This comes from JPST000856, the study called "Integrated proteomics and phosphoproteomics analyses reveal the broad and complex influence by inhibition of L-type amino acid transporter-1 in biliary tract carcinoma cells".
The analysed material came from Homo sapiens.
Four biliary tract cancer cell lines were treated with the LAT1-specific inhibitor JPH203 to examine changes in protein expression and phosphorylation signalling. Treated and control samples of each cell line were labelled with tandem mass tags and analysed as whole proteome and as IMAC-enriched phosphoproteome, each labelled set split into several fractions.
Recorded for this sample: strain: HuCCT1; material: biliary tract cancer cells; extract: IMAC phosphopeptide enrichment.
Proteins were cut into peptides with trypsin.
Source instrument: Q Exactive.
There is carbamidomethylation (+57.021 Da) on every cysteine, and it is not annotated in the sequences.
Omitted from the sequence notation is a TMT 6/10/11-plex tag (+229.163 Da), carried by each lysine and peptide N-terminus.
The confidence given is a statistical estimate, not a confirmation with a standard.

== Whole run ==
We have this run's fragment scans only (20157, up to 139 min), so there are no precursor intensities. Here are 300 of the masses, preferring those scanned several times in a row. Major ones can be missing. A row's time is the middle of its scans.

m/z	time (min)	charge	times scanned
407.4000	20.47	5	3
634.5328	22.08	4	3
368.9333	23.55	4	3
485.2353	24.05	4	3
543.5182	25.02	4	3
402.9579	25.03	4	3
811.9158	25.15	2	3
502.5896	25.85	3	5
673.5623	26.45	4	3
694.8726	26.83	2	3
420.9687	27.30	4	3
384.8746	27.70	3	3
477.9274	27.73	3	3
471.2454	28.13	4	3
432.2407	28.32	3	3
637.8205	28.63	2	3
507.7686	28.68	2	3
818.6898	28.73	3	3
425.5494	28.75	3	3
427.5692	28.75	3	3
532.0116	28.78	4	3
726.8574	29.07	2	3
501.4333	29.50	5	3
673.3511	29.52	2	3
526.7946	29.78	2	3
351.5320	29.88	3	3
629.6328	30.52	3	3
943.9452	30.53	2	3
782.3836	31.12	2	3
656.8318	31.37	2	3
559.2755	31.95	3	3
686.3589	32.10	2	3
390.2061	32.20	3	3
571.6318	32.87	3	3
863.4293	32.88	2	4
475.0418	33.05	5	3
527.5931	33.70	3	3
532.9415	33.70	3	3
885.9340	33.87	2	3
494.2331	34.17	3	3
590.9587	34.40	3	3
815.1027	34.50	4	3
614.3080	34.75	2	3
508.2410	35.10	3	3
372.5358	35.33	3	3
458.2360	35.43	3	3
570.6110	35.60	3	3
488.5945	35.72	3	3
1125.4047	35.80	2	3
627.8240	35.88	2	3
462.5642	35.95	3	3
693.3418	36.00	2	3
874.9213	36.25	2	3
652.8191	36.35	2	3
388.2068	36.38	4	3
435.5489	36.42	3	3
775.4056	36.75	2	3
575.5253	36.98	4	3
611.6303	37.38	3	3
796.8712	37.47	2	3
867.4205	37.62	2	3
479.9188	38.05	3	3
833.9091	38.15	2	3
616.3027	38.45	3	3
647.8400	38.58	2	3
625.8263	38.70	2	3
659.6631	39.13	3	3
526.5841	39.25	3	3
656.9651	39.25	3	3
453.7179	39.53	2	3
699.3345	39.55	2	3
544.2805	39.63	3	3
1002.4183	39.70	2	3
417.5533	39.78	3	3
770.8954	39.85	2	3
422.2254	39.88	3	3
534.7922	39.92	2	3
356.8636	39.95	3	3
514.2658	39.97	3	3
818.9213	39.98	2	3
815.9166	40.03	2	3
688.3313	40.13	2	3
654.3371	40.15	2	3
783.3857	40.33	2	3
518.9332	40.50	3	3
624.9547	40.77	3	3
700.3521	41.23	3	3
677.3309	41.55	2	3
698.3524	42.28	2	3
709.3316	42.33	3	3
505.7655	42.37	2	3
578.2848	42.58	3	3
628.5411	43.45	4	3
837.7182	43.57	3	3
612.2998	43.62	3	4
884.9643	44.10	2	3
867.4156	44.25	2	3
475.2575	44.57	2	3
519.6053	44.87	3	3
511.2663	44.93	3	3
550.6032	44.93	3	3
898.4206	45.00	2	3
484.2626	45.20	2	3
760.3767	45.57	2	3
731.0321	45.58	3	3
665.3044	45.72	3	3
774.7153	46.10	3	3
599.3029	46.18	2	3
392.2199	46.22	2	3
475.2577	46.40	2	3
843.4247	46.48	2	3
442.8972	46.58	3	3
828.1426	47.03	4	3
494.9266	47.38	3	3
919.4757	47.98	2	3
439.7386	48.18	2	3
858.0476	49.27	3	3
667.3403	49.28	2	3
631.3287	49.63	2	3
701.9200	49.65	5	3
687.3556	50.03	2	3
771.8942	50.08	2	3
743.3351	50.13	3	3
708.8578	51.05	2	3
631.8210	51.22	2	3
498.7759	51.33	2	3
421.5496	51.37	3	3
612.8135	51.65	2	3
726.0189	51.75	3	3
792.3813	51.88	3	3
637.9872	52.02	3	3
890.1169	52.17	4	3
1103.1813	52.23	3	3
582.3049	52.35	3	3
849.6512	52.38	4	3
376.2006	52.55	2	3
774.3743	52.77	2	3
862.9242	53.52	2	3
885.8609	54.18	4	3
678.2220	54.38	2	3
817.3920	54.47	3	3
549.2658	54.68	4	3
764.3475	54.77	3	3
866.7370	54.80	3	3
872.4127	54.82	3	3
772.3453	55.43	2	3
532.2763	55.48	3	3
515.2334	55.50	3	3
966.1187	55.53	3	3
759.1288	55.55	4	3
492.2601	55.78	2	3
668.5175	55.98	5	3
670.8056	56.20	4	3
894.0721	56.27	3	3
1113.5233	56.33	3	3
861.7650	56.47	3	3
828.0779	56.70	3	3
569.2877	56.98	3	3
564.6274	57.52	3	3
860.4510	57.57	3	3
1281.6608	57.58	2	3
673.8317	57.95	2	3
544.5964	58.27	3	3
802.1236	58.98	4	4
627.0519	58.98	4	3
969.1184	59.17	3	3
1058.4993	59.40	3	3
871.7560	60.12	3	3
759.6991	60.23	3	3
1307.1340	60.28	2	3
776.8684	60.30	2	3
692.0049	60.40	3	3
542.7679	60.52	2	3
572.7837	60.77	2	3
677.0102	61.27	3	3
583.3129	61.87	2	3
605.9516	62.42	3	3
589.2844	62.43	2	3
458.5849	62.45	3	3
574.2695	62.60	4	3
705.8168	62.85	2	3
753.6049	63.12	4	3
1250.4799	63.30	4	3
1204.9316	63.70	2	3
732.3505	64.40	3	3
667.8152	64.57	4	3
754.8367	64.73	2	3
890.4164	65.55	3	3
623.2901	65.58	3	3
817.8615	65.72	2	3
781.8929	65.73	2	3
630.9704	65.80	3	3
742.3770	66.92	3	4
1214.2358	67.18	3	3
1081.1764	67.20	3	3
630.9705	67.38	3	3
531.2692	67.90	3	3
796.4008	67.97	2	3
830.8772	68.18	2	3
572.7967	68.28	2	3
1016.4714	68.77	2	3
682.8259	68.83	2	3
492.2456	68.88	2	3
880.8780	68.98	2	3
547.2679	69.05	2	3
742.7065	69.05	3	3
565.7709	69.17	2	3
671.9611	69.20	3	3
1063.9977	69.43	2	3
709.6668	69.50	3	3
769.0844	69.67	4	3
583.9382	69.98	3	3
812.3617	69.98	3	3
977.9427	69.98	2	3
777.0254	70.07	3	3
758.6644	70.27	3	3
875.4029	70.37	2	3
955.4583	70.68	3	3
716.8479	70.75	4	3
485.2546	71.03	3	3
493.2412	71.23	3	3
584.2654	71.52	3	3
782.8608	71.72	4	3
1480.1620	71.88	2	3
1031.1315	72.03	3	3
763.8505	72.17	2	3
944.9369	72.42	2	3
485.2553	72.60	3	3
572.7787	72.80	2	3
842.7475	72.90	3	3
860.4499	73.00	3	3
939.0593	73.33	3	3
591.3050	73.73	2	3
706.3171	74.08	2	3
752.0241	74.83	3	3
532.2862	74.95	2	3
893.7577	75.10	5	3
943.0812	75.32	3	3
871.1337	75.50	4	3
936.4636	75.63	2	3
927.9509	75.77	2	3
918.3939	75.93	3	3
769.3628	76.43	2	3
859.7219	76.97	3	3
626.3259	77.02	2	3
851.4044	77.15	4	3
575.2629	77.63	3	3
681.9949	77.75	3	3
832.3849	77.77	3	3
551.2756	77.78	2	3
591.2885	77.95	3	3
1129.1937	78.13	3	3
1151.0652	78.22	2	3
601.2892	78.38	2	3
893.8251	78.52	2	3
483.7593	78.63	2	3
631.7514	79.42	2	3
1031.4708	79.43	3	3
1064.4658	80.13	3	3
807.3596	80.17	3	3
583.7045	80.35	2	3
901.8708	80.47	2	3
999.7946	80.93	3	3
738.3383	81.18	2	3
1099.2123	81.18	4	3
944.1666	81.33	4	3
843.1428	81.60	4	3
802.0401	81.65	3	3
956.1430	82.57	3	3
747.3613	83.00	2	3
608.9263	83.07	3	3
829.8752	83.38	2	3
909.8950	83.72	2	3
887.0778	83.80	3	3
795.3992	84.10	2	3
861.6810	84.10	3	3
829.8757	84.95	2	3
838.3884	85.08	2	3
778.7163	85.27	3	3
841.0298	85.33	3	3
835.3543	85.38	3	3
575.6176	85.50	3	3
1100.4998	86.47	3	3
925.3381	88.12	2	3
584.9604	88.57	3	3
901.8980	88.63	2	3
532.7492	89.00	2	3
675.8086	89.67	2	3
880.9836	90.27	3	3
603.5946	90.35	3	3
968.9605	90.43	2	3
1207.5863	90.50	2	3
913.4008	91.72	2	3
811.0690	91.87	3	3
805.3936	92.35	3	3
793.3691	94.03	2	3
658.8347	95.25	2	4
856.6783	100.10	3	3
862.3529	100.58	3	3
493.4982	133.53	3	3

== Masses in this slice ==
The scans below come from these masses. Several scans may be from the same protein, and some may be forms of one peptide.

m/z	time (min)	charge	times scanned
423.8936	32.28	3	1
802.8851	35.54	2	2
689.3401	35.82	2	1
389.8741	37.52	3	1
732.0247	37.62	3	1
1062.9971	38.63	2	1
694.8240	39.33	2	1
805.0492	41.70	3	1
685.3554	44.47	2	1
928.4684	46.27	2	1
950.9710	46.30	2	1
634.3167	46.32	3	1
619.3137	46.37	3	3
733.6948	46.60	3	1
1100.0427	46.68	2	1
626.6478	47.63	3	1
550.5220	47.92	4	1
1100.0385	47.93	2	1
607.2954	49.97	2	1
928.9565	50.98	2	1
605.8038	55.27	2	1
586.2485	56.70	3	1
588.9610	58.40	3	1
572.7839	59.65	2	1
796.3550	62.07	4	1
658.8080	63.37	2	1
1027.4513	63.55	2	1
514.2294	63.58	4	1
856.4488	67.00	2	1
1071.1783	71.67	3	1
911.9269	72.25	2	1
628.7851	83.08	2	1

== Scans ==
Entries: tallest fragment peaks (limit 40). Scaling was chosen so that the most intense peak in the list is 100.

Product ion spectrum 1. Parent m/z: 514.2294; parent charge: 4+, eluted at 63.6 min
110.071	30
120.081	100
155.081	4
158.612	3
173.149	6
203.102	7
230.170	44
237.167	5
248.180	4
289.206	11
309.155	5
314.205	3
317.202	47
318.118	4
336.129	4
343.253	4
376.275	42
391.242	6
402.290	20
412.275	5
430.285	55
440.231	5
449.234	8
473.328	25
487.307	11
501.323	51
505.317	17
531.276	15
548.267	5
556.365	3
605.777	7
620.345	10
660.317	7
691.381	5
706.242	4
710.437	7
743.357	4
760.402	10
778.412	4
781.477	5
Fragment annotation: imm(H) 110.071 | imm(F) 120.081 | cleaved tag 230.170 | a1 289.206 | b1 317.202 | y1 376.275 | a2 402.290 | b2-H2O 412.275 | b2 430.285 | y6-H3PO4++ 449.234 | a3 473.328 | y2-H2O 487.307 | b3 501.323 | y2 505.317 | y3 620.345 | y4 691.381 | y5-H3PO4 760.402
Interpretation: SLAFDS[Phospho]EHS[Phospho]ADEK, almost certain
From: Histone-lysine N-methyltransferase, H3 lysine-36 specific (NSD1, Q96L73)

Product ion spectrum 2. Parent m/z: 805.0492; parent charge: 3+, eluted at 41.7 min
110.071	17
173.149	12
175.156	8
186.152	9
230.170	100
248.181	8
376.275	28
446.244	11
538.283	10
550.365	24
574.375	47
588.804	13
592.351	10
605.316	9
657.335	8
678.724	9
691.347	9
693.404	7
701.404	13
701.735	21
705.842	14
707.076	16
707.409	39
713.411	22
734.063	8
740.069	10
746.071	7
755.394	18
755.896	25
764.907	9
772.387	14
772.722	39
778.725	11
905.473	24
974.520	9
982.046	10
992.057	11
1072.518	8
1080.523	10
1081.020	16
Fragment annotation: imm(H) 110.071 | cleaved tag 230.170 | y1 376.275 | b2 446.244 | b8++ 538.283 | y3 592.351 | b5 691.347 | b11-H3PO4++ 705.842 | y11-H3PO4++ 755.394 | y11-H3PO4++ isotope 755.896 | precursor-H3PO4+++ 772.387 | y6 905.473
Interpretation: SESGTDLREHS[Phospho]PSESEK, highly likely
From: Transcriptional repressor NF-X1 (NFX1, Q12986)

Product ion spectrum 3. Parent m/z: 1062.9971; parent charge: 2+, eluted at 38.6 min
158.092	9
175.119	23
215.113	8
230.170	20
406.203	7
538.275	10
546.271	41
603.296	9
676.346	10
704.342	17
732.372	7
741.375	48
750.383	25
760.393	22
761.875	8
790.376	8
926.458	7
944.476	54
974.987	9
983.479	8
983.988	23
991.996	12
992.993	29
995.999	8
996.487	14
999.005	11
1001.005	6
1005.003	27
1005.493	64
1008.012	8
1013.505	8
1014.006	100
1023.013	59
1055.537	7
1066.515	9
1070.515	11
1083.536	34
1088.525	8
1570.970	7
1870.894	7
Fragment annotation: y1-NH3 158.092 | y1 175.119 | y2-NH3 215.113 | cleaved tag 230.170 | y4 406.203 | b4 546.271 | b5 603.296 | a6 676.346 | b6 704.342 | y16-H3PO4++ 741.375 | y8 760.393 | b15-H3PO4++ 761.875 | y10-H2O 926.458 | y10 944.476 | y11-H3PO4 1013.505 | precursor-H3PO4++ 1014.006 | y12-H3PO4 1070.515 | b10-H3PO4 1083.536
Interpretation: GGSDGTPRGS[Phospho]PSPASVSSGR, almost certain
From: Serine/threonine-protein kinase A-Raf (ARAF, P10398)

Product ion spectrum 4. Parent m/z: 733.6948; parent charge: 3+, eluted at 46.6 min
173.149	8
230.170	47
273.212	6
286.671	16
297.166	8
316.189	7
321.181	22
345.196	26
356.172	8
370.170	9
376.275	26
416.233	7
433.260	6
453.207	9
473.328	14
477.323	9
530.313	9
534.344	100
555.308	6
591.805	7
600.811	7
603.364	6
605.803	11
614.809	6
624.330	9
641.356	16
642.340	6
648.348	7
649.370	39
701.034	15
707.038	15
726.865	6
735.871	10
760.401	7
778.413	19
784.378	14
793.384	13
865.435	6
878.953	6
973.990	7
Fragment annotation: cleaved tag 230.170 | b3++ 286.671 | b4-H3PO4++ 321.181 | b1 345.196 | b4++ 370.170 | y1 376.275 | b2 416.233 | b6-H2O++ 453.207 | y2 477.323 | y3 534.344 | b3-NH3 555.308 | b11-H3PO4++ 605.803 | b4-H3PO4 641.356 | b13-H3PO4++ 726.865 | y5-NH3 760.401
Interpretation: DARS[Phospho]PSGPSGSLENGTK as its M+1 isotope, more likely than not
From: Tripartite motif-containing protein 29 (TRIM29, Q14134), if the peptide is right

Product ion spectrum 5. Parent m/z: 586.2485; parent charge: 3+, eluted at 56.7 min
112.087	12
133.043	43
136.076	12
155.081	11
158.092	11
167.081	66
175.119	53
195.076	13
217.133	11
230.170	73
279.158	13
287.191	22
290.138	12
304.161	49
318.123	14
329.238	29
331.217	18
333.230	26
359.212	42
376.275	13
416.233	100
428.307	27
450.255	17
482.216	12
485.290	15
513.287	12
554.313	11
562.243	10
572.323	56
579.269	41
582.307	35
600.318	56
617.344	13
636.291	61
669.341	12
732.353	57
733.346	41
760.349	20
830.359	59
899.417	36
Fragment annotation: imm(R-NH3) 112.087 | imm(C(cam)) 133.043 | int GP 155.081 | y1-NH3 158.092 | y1 175.119 | cleaved tag 230.170 | y4++ 290.138 | y2-NH3 318.123 | a1 331.217 | b1 359.212 | b2 416.233 | y3 482.216 | a3 485.290 | b3 513.287 | y4-NH3 562.243 | a4 572.323 | y4 579.269 | b4-H2O 582.307 | b4 600.318 | y5 636.291 | a5 732.353 | y6 733.346 | b5 760.349 | y8-H3PO4 899.417
Interpretation: EGPSCPS[Phospho]PGPFCR, almost certain
From: C2 domain-containing protein 3 (C2CD3, Q4AC94)

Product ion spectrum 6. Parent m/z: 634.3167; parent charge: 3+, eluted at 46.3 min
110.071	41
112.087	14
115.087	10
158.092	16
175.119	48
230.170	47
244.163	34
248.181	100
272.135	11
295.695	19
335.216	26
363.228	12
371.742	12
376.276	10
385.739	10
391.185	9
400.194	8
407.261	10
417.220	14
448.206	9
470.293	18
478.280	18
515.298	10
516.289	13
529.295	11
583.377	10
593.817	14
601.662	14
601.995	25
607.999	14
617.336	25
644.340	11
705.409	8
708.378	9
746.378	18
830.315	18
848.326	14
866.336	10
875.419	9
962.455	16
Fragment annotation: imm(R-NH3) 112.087 | y1-NH3 158.092 | y1 175.119 | cleaved tag 230.170 | b2++ 244.163 | y2-NH3 272.135 | b4-H3PO4++ 335.216 | b5-H3PO4++ 385.739 | y3-NH3 400.194 | y3 417.220 | b2-NH3 470.293 | y4 516.289 | b8-H3PO4++ 529.295 | b3-NH3 583.377 | b9-H3PO4++ 593.817 | precursor-H3PO4+++ 601.662 | precursor-H3PO4+++ isotope 601.995 | y5 617.336 | b10-H3PO4++ 644.340 | y6 746.378 | y7 875.419 | y8 962.455
Interpretation: TRLS[Phospho]TASEETVQNR, highly likely
From: WD repeat-containing protein 62 (WDR62, O43379)

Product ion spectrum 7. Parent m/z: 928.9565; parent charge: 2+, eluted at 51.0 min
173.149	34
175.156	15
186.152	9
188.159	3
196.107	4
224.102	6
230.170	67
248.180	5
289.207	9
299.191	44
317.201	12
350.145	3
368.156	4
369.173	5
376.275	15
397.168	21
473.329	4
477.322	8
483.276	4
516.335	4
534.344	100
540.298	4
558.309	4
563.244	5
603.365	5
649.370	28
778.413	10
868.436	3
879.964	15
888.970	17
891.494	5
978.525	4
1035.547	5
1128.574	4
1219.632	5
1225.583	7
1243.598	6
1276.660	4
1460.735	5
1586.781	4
Fragment annotation: cleaved tag 230.170 | a1 289.207 | b1 317.201 | y1 376.275 | y2 477.322 | b3-H2O 483.276 | y3-H2O 516.335 | y3 534.344 | b4-H2O 540.298 | b4 558.309 | y4 649.370 | y5 778.413 | b8-H3PO4 868.436 | precursor-H3PO4++ 879.964 | y6 891.494 | b11-H3PO4 1225.583
Interpretation: SPSGPSGS[Phospho]LEN[Deamidated]GTK, highly likely
From: Tripartite motif-containing protein 29 (TRIM29, Q14134)

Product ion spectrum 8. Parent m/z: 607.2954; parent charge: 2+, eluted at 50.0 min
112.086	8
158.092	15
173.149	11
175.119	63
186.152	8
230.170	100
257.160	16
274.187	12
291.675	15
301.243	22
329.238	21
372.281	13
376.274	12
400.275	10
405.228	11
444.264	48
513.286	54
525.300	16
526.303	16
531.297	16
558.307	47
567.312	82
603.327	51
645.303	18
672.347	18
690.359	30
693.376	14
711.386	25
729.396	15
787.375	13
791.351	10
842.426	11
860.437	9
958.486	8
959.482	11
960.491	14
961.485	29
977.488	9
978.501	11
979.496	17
Fragment annotation: imm(R-NH3) 112.086 | y1-NH3 158.092 | y1 175.119 | cleaved tag 230.170 | y2-NH3 257.160 | y2 274.187 | a1 301.243 | b1 329.238 | y3 405.228 | b2 444.264 | b3-H3PO4 513.286 | precursor-H3PO4++ 558.307 | y5 603.327 | y6-H3PO4 672.347 | b5-H3PO4 711.386 | y7-H3PO4 787.375 | b5-H2O 791.351 | b6-H3PO4 842.426
Interpretation: VDS[Phospho]PTMVR, almost certain
From: Urea transporter 1 (SLC14A1, Q13336)

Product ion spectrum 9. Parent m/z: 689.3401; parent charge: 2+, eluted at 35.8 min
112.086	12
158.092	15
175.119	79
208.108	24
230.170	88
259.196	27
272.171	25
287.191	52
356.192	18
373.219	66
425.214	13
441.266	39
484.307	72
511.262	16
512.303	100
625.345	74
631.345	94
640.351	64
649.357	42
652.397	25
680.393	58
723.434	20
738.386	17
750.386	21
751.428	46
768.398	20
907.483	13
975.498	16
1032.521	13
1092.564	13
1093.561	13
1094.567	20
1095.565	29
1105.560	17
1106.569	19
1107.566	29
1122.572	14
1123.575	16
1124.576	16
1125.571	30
Fragment annotation: imm(R-NH3) 112.086 | y1-NH3 158.092 | y1 175.119 | cleaved tag 230.170 | a1 259.196 | b1 287.191 | y3-NH3 356.192 | y3 373.219 | b3 441.266 | a4 484.307 | b4 512.303 | precursor-H3PO4++ 640.351 | a6 652.397 | b6 680.393 | a7 723.434 | b7 751.428 | y8-H3PO4 768.398 | b9-H3PO4 907.483
Interpretation: GPGAPAASS[Phospho]PTR, highly likely
From: Beta/gamma crystallin domain-containing protein 2 (CRYBG2, Q8N1P7)

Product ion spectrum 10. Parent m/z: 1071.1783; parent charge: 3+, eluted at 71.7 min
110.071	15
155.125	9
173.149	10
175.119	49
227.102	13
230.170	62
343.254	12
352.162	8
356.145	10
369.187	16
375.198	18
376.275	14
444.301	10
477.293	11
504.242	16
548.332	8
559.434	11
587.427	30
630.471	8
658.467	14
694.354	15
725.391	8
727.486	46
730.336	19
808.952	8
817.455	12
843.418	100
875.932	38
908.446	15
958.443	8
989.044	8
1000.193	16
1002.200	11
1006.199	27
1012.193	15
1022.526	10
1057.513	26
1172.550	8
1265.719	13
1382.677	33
Fragment annotation: y1 175.119 | int PE 227.102 | cleaved tag 230.170 | int PEE 356.145 | int PRD 369.187 | y3 375.198 | b5-H3PO4++ 477.293 | y4 504.242 | b7-H3PO4++ 548.332 | a1 559.434 | b1 587.427 | a2 630.471 | b2 658.467 | int PRDPID 694.354 | b3-H3PO4 727.486 | y6 730.336 | y7 843.418 | y15++ 875.932 | y8 958.443 | y9 1057.513 | y10 1172.550 | y12 1382.677
Interpretation: KAS[Phospho]PEAAST[Phospho]PRDPIDVDLPEEAER, highly likely; alternatively KAS[Phospho]PEAAS[Phospho]TPRDPIDVDLPEEAER, less likely
Localization is not certain.
From: Protein PML (PML, P29590)

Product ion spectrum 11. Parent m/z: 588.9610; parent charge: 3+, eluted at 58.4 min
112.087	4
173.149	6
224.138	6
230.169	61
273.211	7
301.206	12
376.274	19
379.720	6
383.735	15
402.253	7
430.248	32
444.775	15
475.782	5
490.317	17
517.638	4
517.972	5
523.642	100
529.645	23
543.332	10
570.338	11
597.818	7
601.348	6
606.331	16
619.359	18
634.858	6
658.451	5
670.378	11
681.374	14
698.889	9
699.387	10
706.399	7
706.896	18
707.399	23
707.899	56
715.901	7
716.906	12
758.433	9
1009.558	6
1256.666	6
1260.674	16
Fragment annotation: imm(R-NH3) 112.087 | cleaved tag 230.169 | a1 273.211 | b1 301.206 | y1 376.274 | y4-NH3++ 379.720 | a2 402.253 | b2 430.248 | y5++ 444.775 | y2 490.317 | b3 543.332 | y3-H2O 601.348 | y3 619.359 | y4-NH3 758.433
Interpretation: AEIS[Phospho]S[Phospho]IRENK, almost certain
From: Ankycorbin (RAI14, Q9P0K7)

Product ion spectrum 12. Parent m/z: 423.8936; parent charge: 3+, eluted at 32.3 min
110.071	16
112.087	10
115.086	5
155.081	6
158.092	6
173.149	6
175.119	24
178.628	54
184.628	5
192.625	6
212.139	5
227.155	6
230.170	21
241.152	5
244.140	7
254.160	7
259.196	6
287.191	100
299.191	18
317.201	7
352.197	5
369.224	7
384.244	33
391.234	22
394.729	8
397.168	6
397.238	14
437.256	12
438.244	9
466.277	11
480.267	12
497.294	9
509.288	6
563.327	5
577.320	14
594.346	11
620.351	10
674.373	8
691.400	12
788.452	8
Fragment annotation: imm(R-NH3) 112.087 | y1-NH3 158.092 | y1 175.119 | cleaved tag 230.170 | y2-H2O 254.160 | y3-NH3 352.197 | y3 369.224 | precursor-H3PO4+++ 391.234 | b1 397.168 | y8++ 437.256 | y4 466.277 | y5 563.327 | y6 620.351
Interpretation: S[Phospho]PRGPPPPR, almost certain
From: Sentrin-specific protease 3 (SENP3, Q9H4L4)

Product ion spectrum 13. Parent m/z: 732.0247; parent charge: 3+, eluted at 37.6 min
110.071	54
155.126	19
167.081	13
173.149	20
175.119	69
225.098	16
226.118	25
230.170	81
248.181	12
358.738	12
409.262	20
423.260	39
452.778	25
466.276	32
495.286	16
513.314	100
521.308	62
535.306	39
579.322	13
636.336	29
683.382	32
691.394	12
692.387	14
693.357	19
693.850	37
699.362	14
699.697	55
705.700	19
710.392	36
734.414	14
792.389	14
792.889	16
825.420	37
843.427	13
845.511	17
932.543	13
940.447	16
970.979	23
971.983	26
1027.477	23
Fragment annotation: imm(H) 110.071 | y1 175.119 | cleaved tag 230.170 | b2++ 358.738 | b3++ 423.260 | y4 513.314 | b5++ 535.306 | b8++ 693.357 | y6-H3PO4 710.392 | y7-H3PO4 825.420 | b3 845.511 | b4 932.543
Interpretation: KEESHSNDQS[Phospho]PQIR as its M+1 isotope, more likely than not; alternatively KEESHS[Phospho]N[Deamidated]DQSPQIR, less likely
From: Echinoderm microtubule-associated protein-like 4 (EML4, Q9HC35)

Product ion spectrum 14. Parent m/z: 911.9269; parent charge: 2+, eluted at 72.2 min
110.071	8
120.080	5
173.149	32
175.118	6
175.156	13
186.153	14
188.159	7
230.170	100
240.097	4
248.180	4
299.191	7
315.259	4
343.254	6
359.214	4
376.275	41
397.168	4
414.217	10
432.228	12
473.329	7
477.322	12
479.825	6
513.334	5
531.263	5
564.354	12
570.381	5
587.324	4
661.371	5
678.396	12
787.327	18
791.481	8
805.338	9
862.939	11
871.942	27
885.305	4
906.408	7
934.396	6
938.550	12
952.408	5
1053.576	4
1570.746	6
Fragment annotation: imm(F) 120.080 | cleaved tag 230.170 | y1 376.275 | b1 397.168 | b2-H3PO4 414.217 | y2 477.322 | y3 564.354 | y4-NH3 661.371 | y4 678.396 | b5-H3PO4 787.327 | y5 791.481 | precursor-H3PO4++ 862.939 | b5 885.305 | b6-H3PO4 934.396 | y6 938.550 | y7 1053.576
Interpretation: S[Phospho]DEEDFLNSTK, almost certain
From: Deoxynucleotidyltransferase terminal-interacting protein 2 (DNTTIP2, Q5QJE6)

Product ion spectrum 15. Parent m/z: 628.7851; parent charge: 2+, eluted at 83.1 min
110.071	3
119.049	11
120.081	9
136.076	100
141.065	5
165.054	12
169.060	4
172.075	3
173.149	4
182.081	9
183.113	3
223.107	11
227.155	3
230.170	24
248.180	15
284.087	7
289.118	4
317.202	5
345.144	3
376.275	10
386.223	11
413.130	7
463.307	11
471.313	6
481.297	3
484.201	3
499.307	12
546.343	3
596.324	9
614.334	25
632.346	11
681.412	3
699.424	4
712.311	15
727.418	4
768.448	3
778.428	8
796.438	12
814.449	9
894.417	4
Fragment annotation: imm(Y) 136.076 | y1 182.081 | cleaved tag 230.170 | b1 317.202 | y2 345.144 | b2-H3PO4 386.223 | b2 484.201 | b3-H3PO4 499.307 | b4-H3PO4 614.334 | b4 712.311 | b5-H3PO4 727.418 | b6-H3PO4 814.449 | b6-H2O 894.417
Interpretation: SS[Phospho]LDLSYY, highly likely
From: Emerin (EMD, P50402)

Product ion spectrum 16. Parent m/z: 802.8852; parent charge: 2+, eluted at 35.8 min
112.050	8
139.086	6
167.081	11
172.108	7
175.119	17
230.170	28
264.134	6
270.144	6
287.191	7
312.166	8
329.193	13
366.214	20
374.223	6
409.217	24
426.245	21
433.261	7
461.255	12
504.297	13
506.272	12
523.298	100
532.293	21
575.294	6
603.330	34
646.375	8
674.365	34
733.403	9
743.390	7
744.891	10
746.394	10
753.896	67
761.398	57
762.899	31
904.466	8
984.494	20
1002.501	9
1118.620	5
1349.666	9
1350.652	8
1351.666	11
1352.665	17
Fragment annotation: y1 175.119 | cleaved tag 230.170 | b1 287.191 | y3-NH3 312.166 | y3 329.193 | b2 374.223 | y4-NH3 409.217 | y4 426.245 | a3 433.261 | b3 461.255 | a4 504.297 | y5-NH3 506.272 | y5 523.298 | b4 532.293 | b5 603.330 | a6 646.375 | b6 674.365 | a7 733.403 | b7-H2O 743.390 | y8-H3PO4 746.394 | precursor-H3PO4++ 753.896 | b7 761.398 | y10-H3PO4 904.466 | b10-H3PO4 984.494
Interpretation: GSSAAASPGS[Phospho]PPPGR, almost certain
From: Serine/threonine-protein kinase 32C (STK32C, Q86UX6)

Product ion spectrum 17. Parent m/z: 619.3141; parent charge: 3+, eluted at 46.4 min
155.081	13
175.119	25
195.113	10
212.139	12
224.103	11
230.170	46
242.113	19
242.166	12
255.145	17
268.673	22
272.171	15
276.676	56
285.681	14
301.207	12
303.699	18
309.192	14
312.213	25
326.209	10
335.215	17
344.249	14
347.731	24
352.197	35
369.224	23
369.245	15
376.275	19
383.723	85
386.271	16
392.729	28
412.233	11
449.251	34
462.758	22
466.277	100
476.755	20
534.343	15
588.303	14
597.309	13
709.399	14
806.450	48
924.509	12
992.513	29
Fragment annotation: int PG 155.081 | y1 175.119 | int PP 195.113 | int PGS-H2O 224.103 | cleaved tag 230.170 | int PGS 242.113 | b2++ 242.166 | y2-NH3 255.145 | y2 272.171 | b3-H3PO4++ 276.676 | b4-H3PO4++ 326.209 | y3-NH3 352.197 | y3 369.224 | b5-H3PO4++ 383.723 | b1 386.271 | b6-H3PO4++ 412.233 | y4-NH3 449.251 | y4 466.277 | b7-H3PO4++ 476.755 | b10-H3PO4++ 597.309 | y7 709.399 | y8 806.450 | y10 992.513
Interpretation: RPS[Phospho]VN[Deamidated]GEPGSVPPPR, highly likely
From: EH domain-binding protein 1-like protein 1 (EHBP1L1, Q8N3D4)

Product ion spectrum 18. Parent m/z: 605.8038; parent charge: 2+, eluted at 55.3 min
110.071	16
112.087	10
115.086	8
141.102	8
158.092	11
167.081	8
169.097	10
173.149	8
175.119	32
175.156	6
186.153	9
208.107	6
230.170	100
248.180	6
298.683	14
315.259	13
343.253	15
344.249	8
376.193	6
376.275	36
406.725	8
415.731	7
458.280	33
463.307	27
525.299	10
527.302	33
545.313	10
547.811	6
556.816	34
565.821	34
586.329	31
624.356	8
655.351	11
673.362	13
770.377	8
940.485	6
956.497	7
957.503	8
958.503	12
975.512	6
Fragment annotation: imm(R-NH3) 112.087 | y1-NH3 158.092 | y1 175.119 | cleaved tag 230.170 | a1 315.259 | b1 343.253 | y3 376.193 | b2 458.280 | b3-H3PO4 527.302 | precursor-H3PO4++ 556.816 | y5 586.329 | b4-H3PO4 624.356 | y6-H3PO4 655.351 | y7-H3PO4 770.377
Interpretation: LDS[Phospho]PLSNR, highly likely
From: Rho GTPase-activating protein SYDE2 (SYDE2, Q5VT97)

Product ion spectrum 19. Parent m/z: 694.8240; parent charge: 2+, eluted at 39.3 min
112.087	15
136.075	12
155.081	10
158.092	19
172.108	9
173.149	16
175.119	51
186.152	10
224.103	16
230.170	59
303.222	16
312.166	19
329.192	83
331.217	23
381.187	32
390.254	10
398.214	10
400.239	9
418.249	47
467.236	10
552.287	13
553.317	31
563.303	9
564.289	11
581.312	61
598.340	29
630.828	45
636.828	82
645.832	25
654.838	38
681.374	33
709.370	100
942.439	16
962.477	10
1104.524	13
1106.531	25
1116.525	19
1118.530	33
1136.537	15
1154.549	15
Fragment annotation: imm(R-NH3) 112.087 | imm(Y) 136.075 | int PG 155.081 | y1-NH3 158.092 | y1 175.119 | cleaved tag 230.170 | a1 303.222 | y3-NH3 312.166 | y3 329.192 | b1 331.217 | a2 390.254 | y4-H3PO4 398.214 | b2-H2O 400.239 | b2 418.249 | a3 553.317 | b3-H2O 563.303 | b3 581.312 | precursor-H3PO4++ 645.832 | a4 681.374 | b4 709.370 | b7-H3PO4 962.477
Interpretation: TSYQPSS[Phospho]PGR, highly likely; alternatively TSYQPS[Phospho]SPGR, less likely
Localization is not certain.
From: Tripartite motif-containing protein 29 (TRIM29, Q14134)

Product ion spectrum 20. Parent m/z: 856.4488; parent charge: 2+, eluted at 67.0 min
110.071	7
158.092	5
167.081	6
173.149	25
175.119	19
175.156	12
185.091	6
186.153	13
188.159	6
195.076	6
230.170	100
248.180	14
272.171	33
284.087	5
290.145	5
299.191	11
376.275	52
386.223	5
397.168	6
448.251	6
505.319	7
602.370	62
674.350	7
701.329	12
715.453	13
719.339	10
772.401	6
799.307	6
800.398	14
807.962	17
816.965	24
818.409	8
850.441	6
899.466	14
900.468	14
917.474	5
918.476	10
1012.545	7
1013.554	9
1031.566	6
Fragment annotation: nothing assigned
Interpretation: unknown

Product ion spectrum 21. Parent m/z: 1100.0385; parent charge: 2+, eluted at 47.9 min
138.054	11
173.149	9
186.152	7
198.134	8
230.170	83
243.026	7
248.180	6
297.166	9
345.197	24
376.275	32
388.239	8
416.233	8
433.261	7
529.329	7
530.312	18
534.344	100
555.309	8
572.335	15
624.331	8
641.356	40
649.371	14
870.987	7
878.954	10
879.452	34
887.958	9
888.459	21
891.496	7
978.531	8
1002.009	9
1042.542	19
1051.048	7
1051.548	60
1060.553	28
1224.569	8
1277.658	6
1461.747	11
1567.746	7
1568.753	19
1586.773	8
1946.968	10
Compared with scan 7, the neutral mass is about 342.16 Da heavier. Recurring here: that scan's y1, y3, y4 and y6.
Fragment annotation: cleaved tag 230.170 | b1 345.197 | y1 376.275 | a2 388.239 | b2 416.233 | y3 534.344 | b3-NH3 555.309 | b3 572.335 | b4-H3PO4 641.356 | y4 649.371 | y16-H3PO4++ 878.954 | y6 891.496 | y7 978.531 | precursor-H3PO4++ 1051.048 | b14-H3PO4 1567.746
Interpretation: DARS[Phospho]PSGPSGSLEN[Deamidated]GTK, more likely than not
From: Tripartite motif-containing protein 29 (TRIM29, Q14134), if the peptide is right

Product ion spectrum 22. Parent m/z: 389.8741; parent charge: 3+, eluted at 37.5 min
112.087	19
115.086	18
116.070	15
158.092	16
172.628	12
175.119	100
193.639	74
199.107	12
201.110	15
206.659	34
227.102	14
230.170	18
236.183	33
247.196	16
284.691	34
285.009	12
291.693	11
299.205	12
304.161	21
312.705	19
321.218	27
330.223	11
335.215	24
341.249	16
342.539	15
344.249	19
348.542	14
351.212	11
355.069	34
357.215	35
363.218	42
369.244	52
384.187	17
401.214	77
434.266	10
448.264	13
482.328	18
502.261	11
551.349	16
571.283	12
Fragment annotation: imm(R-NH3) 112.087 | y1-NH3 158.092 | y1 175.119 | b1++ 193.639 | int TP 199.107 | y3++ 201.110 | int PE 227.102 | cleaved tag 230.170 | b3-H3PO4++ 284.691 | y2 304.161 | b4-H3PO4++ 335.215 | precursor-H3PO4+++ 357.215 | y3-NH3 384.187 | y3 401.214 | b6-H3PO4++ 448.264 | b2-NH3 482.328 | y4 502.261 | y5-H3PO4 571.283
Interpretation: RIS[Phospho]TPER, almost certain
From: Microtubule-associated protein 2 (MAP2, P11137)

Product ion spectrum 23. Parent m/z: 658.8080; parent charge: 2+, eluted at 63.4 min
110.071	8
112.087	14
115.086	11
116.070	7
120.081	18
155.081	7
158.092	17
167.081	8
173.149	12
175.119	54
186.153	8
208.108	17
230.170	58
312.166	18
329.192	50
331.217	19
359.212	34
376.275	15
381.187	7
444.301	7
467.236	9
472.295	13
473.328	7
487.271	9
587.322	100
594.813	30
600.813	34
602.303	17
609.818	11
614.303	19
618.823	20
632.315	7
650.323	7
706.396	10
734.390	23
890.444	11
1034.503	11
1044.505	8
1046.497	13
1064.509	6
Fragment annotation: imm(R-NH3) 112.087 | imm(F) 120.081 | int PG 155.081 | y1-NH3 158.092 | y1 175.119 | cleaved tag 230.170 | y3-NH3 312.166 | y3 329.192 | a1 331.217 | b1 359.212 | a2 444.301 | b2 472.295 | b3 587.322 | precursor-H3PO4++ 609.818 | y6-H3PO4 632.315 | a4 706.396 | b4 734.390 | b6-H3PO4 890.444
Interpretation: ELDFSS[Phospho]PGR, highly likely; alternatively ELDFS[Phospho]SPGR, less likely
Localization is not certain.
From: C2 domain-containing protein 3 (C2CD3, Q4AC94)

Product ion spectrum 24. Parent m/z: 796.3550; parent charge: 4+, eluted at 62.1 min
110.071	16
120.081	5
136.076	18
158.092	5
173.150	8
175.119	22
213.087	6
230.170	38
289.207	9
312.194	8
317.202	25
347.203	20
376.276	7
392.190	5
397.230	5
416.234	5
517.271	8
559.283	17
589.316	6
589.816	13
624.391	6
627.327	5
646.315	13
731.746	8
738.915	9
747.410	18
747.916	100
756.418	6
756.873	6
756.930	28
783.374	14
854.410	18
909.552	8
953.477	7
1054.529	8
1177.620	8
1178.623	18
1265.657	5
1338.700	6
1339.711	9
Fragment annotation: imm(H) 110.071 | imm(F) 120.081 | imm(Y) 136.076 | y1-NH3 158.092 | y1 175.119 | cleaved tag 230.170 | b4-H3PO4++ 312.194 | y6++ 392.190 | y4 517.271 | y5 646.315 | y6 783.374 | y7 854.410 | y8 953.477 | y9 1054.529
Interpretation: RAPS[Phospho]TS[Phospho]PSFEGTQETYTVAHEENVR, less likely; alternatively RAPS[Phospho]TSPSFEGTQET[Phospho]YTVAHEENVR, less likely; alternatively RAPS[Phospho]TSPS[Phospho]FEGTQETYTVAHEENVR, less likely; alternatively RAPS[Phospho]TSPSFEGT[Phospho]QETYTVAHEENVR, less likely
Localization is not certain.
From: MAPK regulated corepressor interacting protein 2 (MCRIP2, Q9BUT9), if the peptide is right

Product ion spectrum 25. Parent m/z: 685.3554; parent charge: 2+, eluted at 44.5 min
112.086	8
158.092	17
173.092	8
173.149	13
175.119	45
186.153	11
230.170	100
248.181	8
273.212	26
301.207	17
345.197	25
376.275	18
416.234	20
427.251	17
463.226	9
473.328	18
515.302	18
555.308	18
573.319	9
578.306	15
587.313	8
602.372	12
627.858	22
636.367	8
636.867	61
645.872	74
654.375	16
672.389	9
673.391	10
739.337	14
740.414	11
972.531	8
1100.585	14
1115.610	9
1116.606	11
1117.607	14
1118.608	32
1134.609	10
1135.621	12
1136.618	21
Fragment annotation: imm(R-NH3) 112.086 | y1-NH3 158.092 | y1 175.119 | cleaved tag 230.170 | a1 273.212 | b1 301.207 | b3-H3PO4 427.251 | b4-H3PO4 555.308 | precursor-H3PO4++ 636.367 | b5-H3PO4 654.375
Interpretation: AGS[Phospho]QVVATTAR, more likely than not; alternatively AGSQVVAT[Phospho]TAR, less likely; alternatively AGSQVVATT[Phospho]AR, less likely
Localization is not certain.
From: FUN14 domain-containing protein 2 (FUNDC2, Q9BWH2)

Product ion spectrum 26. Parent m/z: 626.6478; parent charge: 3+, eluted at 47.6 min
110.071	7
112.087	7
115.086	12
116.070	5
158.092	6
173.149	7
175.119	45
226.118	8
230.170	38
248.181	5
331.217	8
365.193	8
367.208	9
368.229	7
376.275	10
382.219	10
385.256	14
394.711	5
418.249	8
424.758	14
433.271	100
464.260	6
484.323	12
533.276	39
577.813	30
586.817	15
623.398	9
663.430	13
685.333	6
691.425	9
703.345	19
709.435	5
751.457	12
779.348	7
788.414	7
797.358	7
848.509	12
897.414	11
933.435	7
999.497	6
Fragment annotation: imm(R-NH3) 112.087 | y1-NH3 158.092 | y1 175.119 | int PQ 226.118 | cleaved tag 230.170 | b1 331.217 | y3-NH3 368.229 | int PQR 382.219 | y3 385.256 | b2 418.249 | y7-NH3++ 424.758 | y7++ 433.271 | y4 484.323 | b3 533.276 | y5-NH3 623.398 | int PQRVPL 691.425 | b5-H3PO4 703.345 | y6-NH3 751.457 | y7-NH3 848.509
Interpretation: TSDST[Phospho]PDPQRVPLR, more likely than not; alternatively TSDS[Phospho]TPDPQRVPLR, less likely
Localization is not certain.
From: Nuclear pore complex protein Nup98-Nup96 (NUP98, P52948)

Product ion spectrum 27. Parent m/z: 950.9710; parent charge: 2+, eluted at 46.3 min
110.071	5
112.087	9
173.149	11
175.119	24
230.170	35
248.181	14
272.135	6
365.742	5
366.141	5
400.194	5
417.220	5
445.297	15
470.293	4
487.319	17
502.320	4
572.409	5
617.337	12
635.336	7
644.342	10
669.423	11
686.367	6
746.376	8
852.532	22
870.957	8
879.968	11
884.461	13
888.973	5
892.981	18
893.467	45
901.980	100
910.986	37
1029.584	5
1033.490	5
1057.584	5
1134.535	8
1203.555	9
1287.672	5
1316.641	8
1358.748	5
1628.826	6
The same neutral mass as scan 6, at another charge and at about the same time. The peaks in common include that scan's y1, y3, y5 and y6.
Fragment annotation: imm(R-NH3) 112.087 | y1 175.119 | cleaved tag 230.170 | y2-NH3 272.135 | y3-NH3 400.194 | y3 417.220 | b2-NH3 470.293 | b2 487.319 | a3 572.409 | y5 617.337 | b10-H3PO4++ 644.342 | b4-H3PO4 669.423 | y6 746.376 | precursor-H3PO4++ 901.980 | y9 1033.490 | b8-H3PO4 1057.584 | y10 1134.535 | y11-H3PO4 1203.555 | b10-H3PO4 1287.672 | y12-H3PO4 1316.641
Interpretation: TRLS[Phospho]TASEETVQNR, highly likely
From: WD repeat-containing protein 62 (WDR62, O43379)

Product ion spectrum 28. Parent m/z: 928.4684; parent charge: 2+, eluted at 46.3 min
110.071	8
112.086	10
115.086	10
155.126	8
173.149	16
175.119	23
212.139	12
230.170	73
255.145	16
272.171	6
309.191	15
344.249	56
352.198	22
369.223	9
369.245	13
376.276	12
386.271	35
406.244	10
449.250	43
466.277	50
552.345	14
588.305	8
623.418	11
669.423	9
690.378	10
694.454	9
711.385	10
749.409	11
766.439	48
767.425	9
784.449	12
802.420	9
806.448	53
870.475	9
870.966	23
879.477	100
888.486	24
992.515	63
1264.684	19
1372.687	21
The same neutral mass as scan 17, at another charge and at about the same time. Shared peaks include scan 17's b1, y1, y2, y3, y4, y8 and y10.
Fragment annotation: imm(R-NH3) 112.086 | y1 175.119 | cleaved tag 230.170 | y2-NH3 255.145 | y2 272.171 | y3-NH3 352.198 | y3 369.223 | b1 386.271 | y4-NH3 449.250 | y4 466.277 | b3-H3PO4 552.345 | b5-H3PO4 766.439 | y8 806.448 | precursor-H3PO4++ 879.477 | y10 992.515 | y14-H3PO4 1372.687
Interpretation: RPS[Phospho]VN[Deamidated]GEPGSVPPPR, highly likely
From: EH domain-binding protein 1-like protein 1 (EHBP1L1, Q8N3D4)

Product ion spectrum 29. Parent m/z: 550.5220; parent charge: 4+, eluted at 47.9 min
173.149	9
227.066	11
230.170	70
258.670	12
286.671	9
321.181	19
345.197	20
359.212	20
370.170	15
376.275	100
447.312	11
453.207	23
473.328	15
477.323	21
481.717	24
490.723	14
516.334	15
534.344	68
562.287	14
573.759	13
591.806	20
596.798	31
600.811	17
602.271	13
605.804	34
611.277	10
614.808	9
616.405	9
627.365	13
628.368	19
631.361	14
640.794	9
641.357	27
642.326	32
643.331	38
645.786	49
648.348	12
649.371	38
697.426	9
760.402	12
Compared with scan 7, this peptide measures about 342.16 Da heavier. Shared peaks include that scan's y1, y2, y3 and y4.
Fragment annotation: cleaved tag 230.170 | y3-H2O++ 258.670 | b3++ 286.671 | b4-H3PO4++ 321.181 | b1 345.197 | b4++ 370.170 | y1 376.275 | b6-H2O++ 453.207 | y2 477.323 | b7-H2O++ 481.717 | b7++ 490.723 | y3-H2O 516.334 | y3 534.344 | b10-H3PO4++ 562.287 | b9-H2O++ 573.759 | b10-H2O++ 602.271 | b11-H3PO4++ 605.804 | b10++ 611.277 | y4-H2O 631.361 | b4-H3PO4 641.357 | b11-H2O++ 645.786 | y4 649.371 | y5-H2O 760.402
Interpretation: DARS[Phospho]PSGPSGSLEN[Deamidated]GTK, highly likely
From: Tripartite motif-containing protein 29 (TRIM29, Q14134)

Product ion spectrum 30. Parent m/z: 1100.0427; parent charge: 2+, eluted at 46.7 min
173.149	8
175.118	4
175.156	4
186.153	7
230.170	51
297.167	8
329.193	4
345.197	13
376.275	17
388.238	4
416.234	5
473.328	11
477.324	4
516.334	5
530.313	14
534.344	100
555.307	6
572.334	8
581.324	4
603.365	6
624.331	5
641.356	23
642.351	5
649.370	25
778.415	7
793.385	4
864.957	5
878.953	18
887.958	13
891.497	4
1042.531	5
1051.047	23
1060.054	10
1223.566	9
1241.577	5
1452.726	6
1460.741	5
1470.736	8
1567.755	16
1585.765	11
Same neutral mass as scan 29, at another charge. Recurring here: scan 29's b1, y1, y2, y3 and y4.
Fragment annotation: cleaved tag 230.170 | b1 345.197 | y1 376.275 | a2 388.238 | b2 416.234 | y2 477.324 | y3-H2O 516.334 | y3 534.344 | b3-NH3 555.307 | b3 572.334 | b4-H3PO4 641.356 | y4 649.370 | y5 778.415 | y16-H3PO4++ 878.953 | y6 891.497 | precursor-H3PO4++ 1051.047 | b13-H3PO4 1452.726 | y13 1460.741 | b14-H3PO4 1567.755
Interpretation: DARS[Phospho]PSGPSGSLEN[Deamidated]GTK, highly likely
From: Tripartite motif-containing protein 29 (TRIM29, Q14134)

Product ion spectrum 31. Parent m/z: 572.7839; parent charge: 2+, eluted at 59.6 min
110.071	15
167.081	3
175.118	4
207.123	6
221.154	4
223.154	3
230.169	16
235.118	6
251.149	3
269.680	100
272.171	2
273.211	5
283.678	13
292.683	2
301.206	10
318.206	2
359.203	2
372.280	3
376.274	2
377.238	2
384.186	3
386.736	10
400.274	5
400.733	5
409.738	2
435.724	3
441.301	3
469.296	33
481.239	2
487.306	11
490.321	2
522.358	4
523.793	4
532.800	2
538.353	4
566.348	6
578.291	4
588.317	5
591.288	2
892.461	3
Fragment annotation: imm(H) 110.071 | cleaved tag 230.169 | a1 273.211 | b1 301.206 | a2 372.280 | y3 384.186 | b2 400.274 | b6-H3PO4++ 400.733 | b3-H3PO4 469.296 | y4 481.239 | precursor-H3PO4++ 523.793 | b4-H3PO4 566.348 | y5 578.291
Interpretation: AVS[Phospho]PPHLD, almost certain
From: Protein PML (PML, P29590)

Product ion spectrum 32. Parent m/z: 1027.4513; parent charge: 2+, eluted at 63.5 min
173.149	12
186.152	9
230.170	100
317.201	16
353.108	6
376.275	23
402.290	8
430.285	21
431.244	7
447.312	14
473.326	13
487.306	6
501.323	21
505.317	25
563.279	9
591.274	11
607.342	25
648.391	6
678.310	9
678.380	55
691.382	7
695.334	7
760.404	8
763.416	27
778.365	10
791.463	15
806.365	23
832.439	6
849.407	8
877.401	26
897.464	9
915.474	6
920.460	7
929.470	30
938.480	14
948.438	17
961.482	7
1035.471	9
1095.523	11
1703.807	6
Same neutral mass as scan 1, at another charge and at about the same time. Shared peaks include scan 1's b1, b2, b3, y1, y2 and y4.
Fragment annotation: cleaved tag 230.170 | b1 317.201 | y1 376.275 | a2 402.290 | b2 430.285 | a3 473.326 | y2-H2O 487.306 | b3 501.323 | y2 505.317 | b4 648.391 | y4 691.382 | y5-H3PO4 760.404 | b5 763.416 | b6-H3PO4 832.439 | y6-H3PO4 897.464 | b7-H3PO4 961.482
Interpretation: SLAFDS[Phospho]EHS[Phospho]ADEK, almost certain
From: Histone-lysine N-methyltransferase, H3 lysine-36 specific (NSD1, Q96L73)

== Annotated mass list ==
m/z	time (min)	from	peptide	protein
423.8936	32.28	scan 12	S[Phospho]PRGPPPPR	SENP3
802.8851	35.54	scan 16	GSSAAASPGS[Phospho]PPPGR	STK32C
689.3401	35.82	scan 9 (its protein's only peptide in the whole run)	GPGAPAASS[Phospho]PTR	CRYBG2 (rests on one peptide)
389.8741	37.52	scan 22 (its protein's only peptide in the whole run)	RIS[Phospho]TPER	MAP2 (rests on one peptide)
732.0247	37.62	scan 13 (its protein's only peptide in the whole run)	KEESHSNDQS[Phospho]PQIR as its M+1 isotope (modification uncertain)	EML4 (rests on one peptide)
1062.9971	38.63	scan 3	GGSDGTPRGS[Phospho]PSPASVSSGR	ARAF
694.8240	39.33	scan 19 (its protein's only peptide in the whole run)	TSYQPSS[Phospho]PGR (site uncertain)	TRIM29 (rests on one peptide)
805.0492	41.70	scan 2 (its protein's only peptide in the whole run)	SESGTDLREHS[Phospho]PSESEK	NFX1 (rests on one peptide)
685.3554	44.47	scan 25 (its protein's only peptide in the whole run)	AGS[Phospho]QVVATTAR (site uncertain)	FUNDC2 (rests on one peptide)
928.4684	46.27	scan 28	RPS[Phospho]VN[Deamidated]GEPGSVPPPR	EHBP1L1
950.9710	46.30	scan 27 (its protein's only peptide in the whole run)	TRLS[Phospho]TASEETVQNR	WDR62 (rests on one peptide)
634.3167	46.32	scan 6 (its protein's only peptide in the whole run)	TRLS[Phospho]TASEETVQNR	WDR62 (rests on one peptide)
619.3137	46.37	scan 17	RPS[Phospho]VN[Deamidated]GEPGSVPPPR	EHBP1L1
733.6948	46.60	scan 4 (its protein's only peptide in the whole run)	DARS[Phospho]PSGPSGSLENGTK as its M+1 isotope (uncertain)	TRIM29, if the peptide is right (rests on one peptide)
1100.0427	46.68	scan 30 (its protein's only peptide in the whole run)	DARS[Phospho]PSGPSGSLEN[Deamidated]GTK	TRIM29 (rests on one peptide)
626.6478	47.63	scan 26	TSDST[Phospho]PDPQRVPLR (site uncertain)	NUP98
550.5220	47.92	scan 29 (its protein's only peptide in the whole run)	DARS[Phospho]PSGPSGSLEN[Deamidated]GTK	TRIM29 (rests on one peptide)
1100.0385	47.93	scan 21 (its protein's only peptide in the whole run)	DARS[Phospho]PSGPSGSLEN[Deamidated]GTK (uncertain)	TRIM29, if the peptide is right (rests on one peptide)
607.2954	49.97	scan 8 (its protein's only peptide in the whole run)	VDS[Phospho]PTMVR	SLC14A1 (rests on one peptide)
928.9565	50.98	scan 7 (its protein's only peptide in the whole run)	SPSGPSGS[Phospho]LEN[Deamidated]GTK	TRIM29 (rests on one peptide)
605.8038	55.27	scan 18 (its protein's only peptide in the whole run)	LDS[Phospho]PLSNR	SYDE2 (rests on one peptide)
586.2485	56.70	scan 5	EGPSCPS[Phospho]PGPFCR	C2CD3
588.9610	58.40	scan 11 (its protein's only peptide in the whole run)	AEIS[Phospho]S[Phospho]IRENK	RAI14 (rests on one peptide)
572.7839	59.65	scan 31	AVS[Phospho]PPHLD	PML
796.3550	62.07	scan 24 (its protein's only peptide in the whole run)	RAPS[Phospho]TS[Phospho]PSFEGTQETYTVAHEENVR (only a guess)	MCRIP2, if the peptide is right (rests on one peptide)
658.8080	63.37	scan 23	ELDFSS[Phospho]PGR (site uncertain)	C2CD3
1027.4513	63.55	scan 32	SLAFDS[Phospho]EHS[Phospho]ADEK	NSD1
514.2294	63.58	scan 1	SLAFDS[Phospho]EHS[Phospho]ADEK	NSD1
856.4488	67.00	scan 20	unlabelled	-
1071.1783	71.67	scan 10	KAS[Phospho]PEAAST[Phospho]PRDPIDVDLPEEAER (site uncertain)	PML
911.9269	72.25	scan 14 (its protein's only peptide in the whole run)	S[Phospho]DEEDFLNSTK	DNTTIP2 (rests on one peptide)
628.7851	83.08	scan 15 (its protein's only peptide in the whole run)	SS[Phospho]LDLSYY	EMD (rests on one peptide)

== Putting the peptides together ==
- Scans 5 and 23: 2 peptides of C2 domain-containing protein 3 (C2CD3, Q4AC94). These scans cover residues 1824-1832 and 2108-2120 of its 2353 residues.
- Scans 7, 19, 29 and 30: 3 peptides of Tripartite motif-containing protein 29 (TRIM29, Q14134). These scans cover residues 18-34 and 483-492 of its 588 residues. Scans 4 and 21 may belong here too.
- Scans 10 and 31: 2 peptides of Protein PML (PML, P29590). These scans cover residues 401-424 and 516-523 of its 882 residues.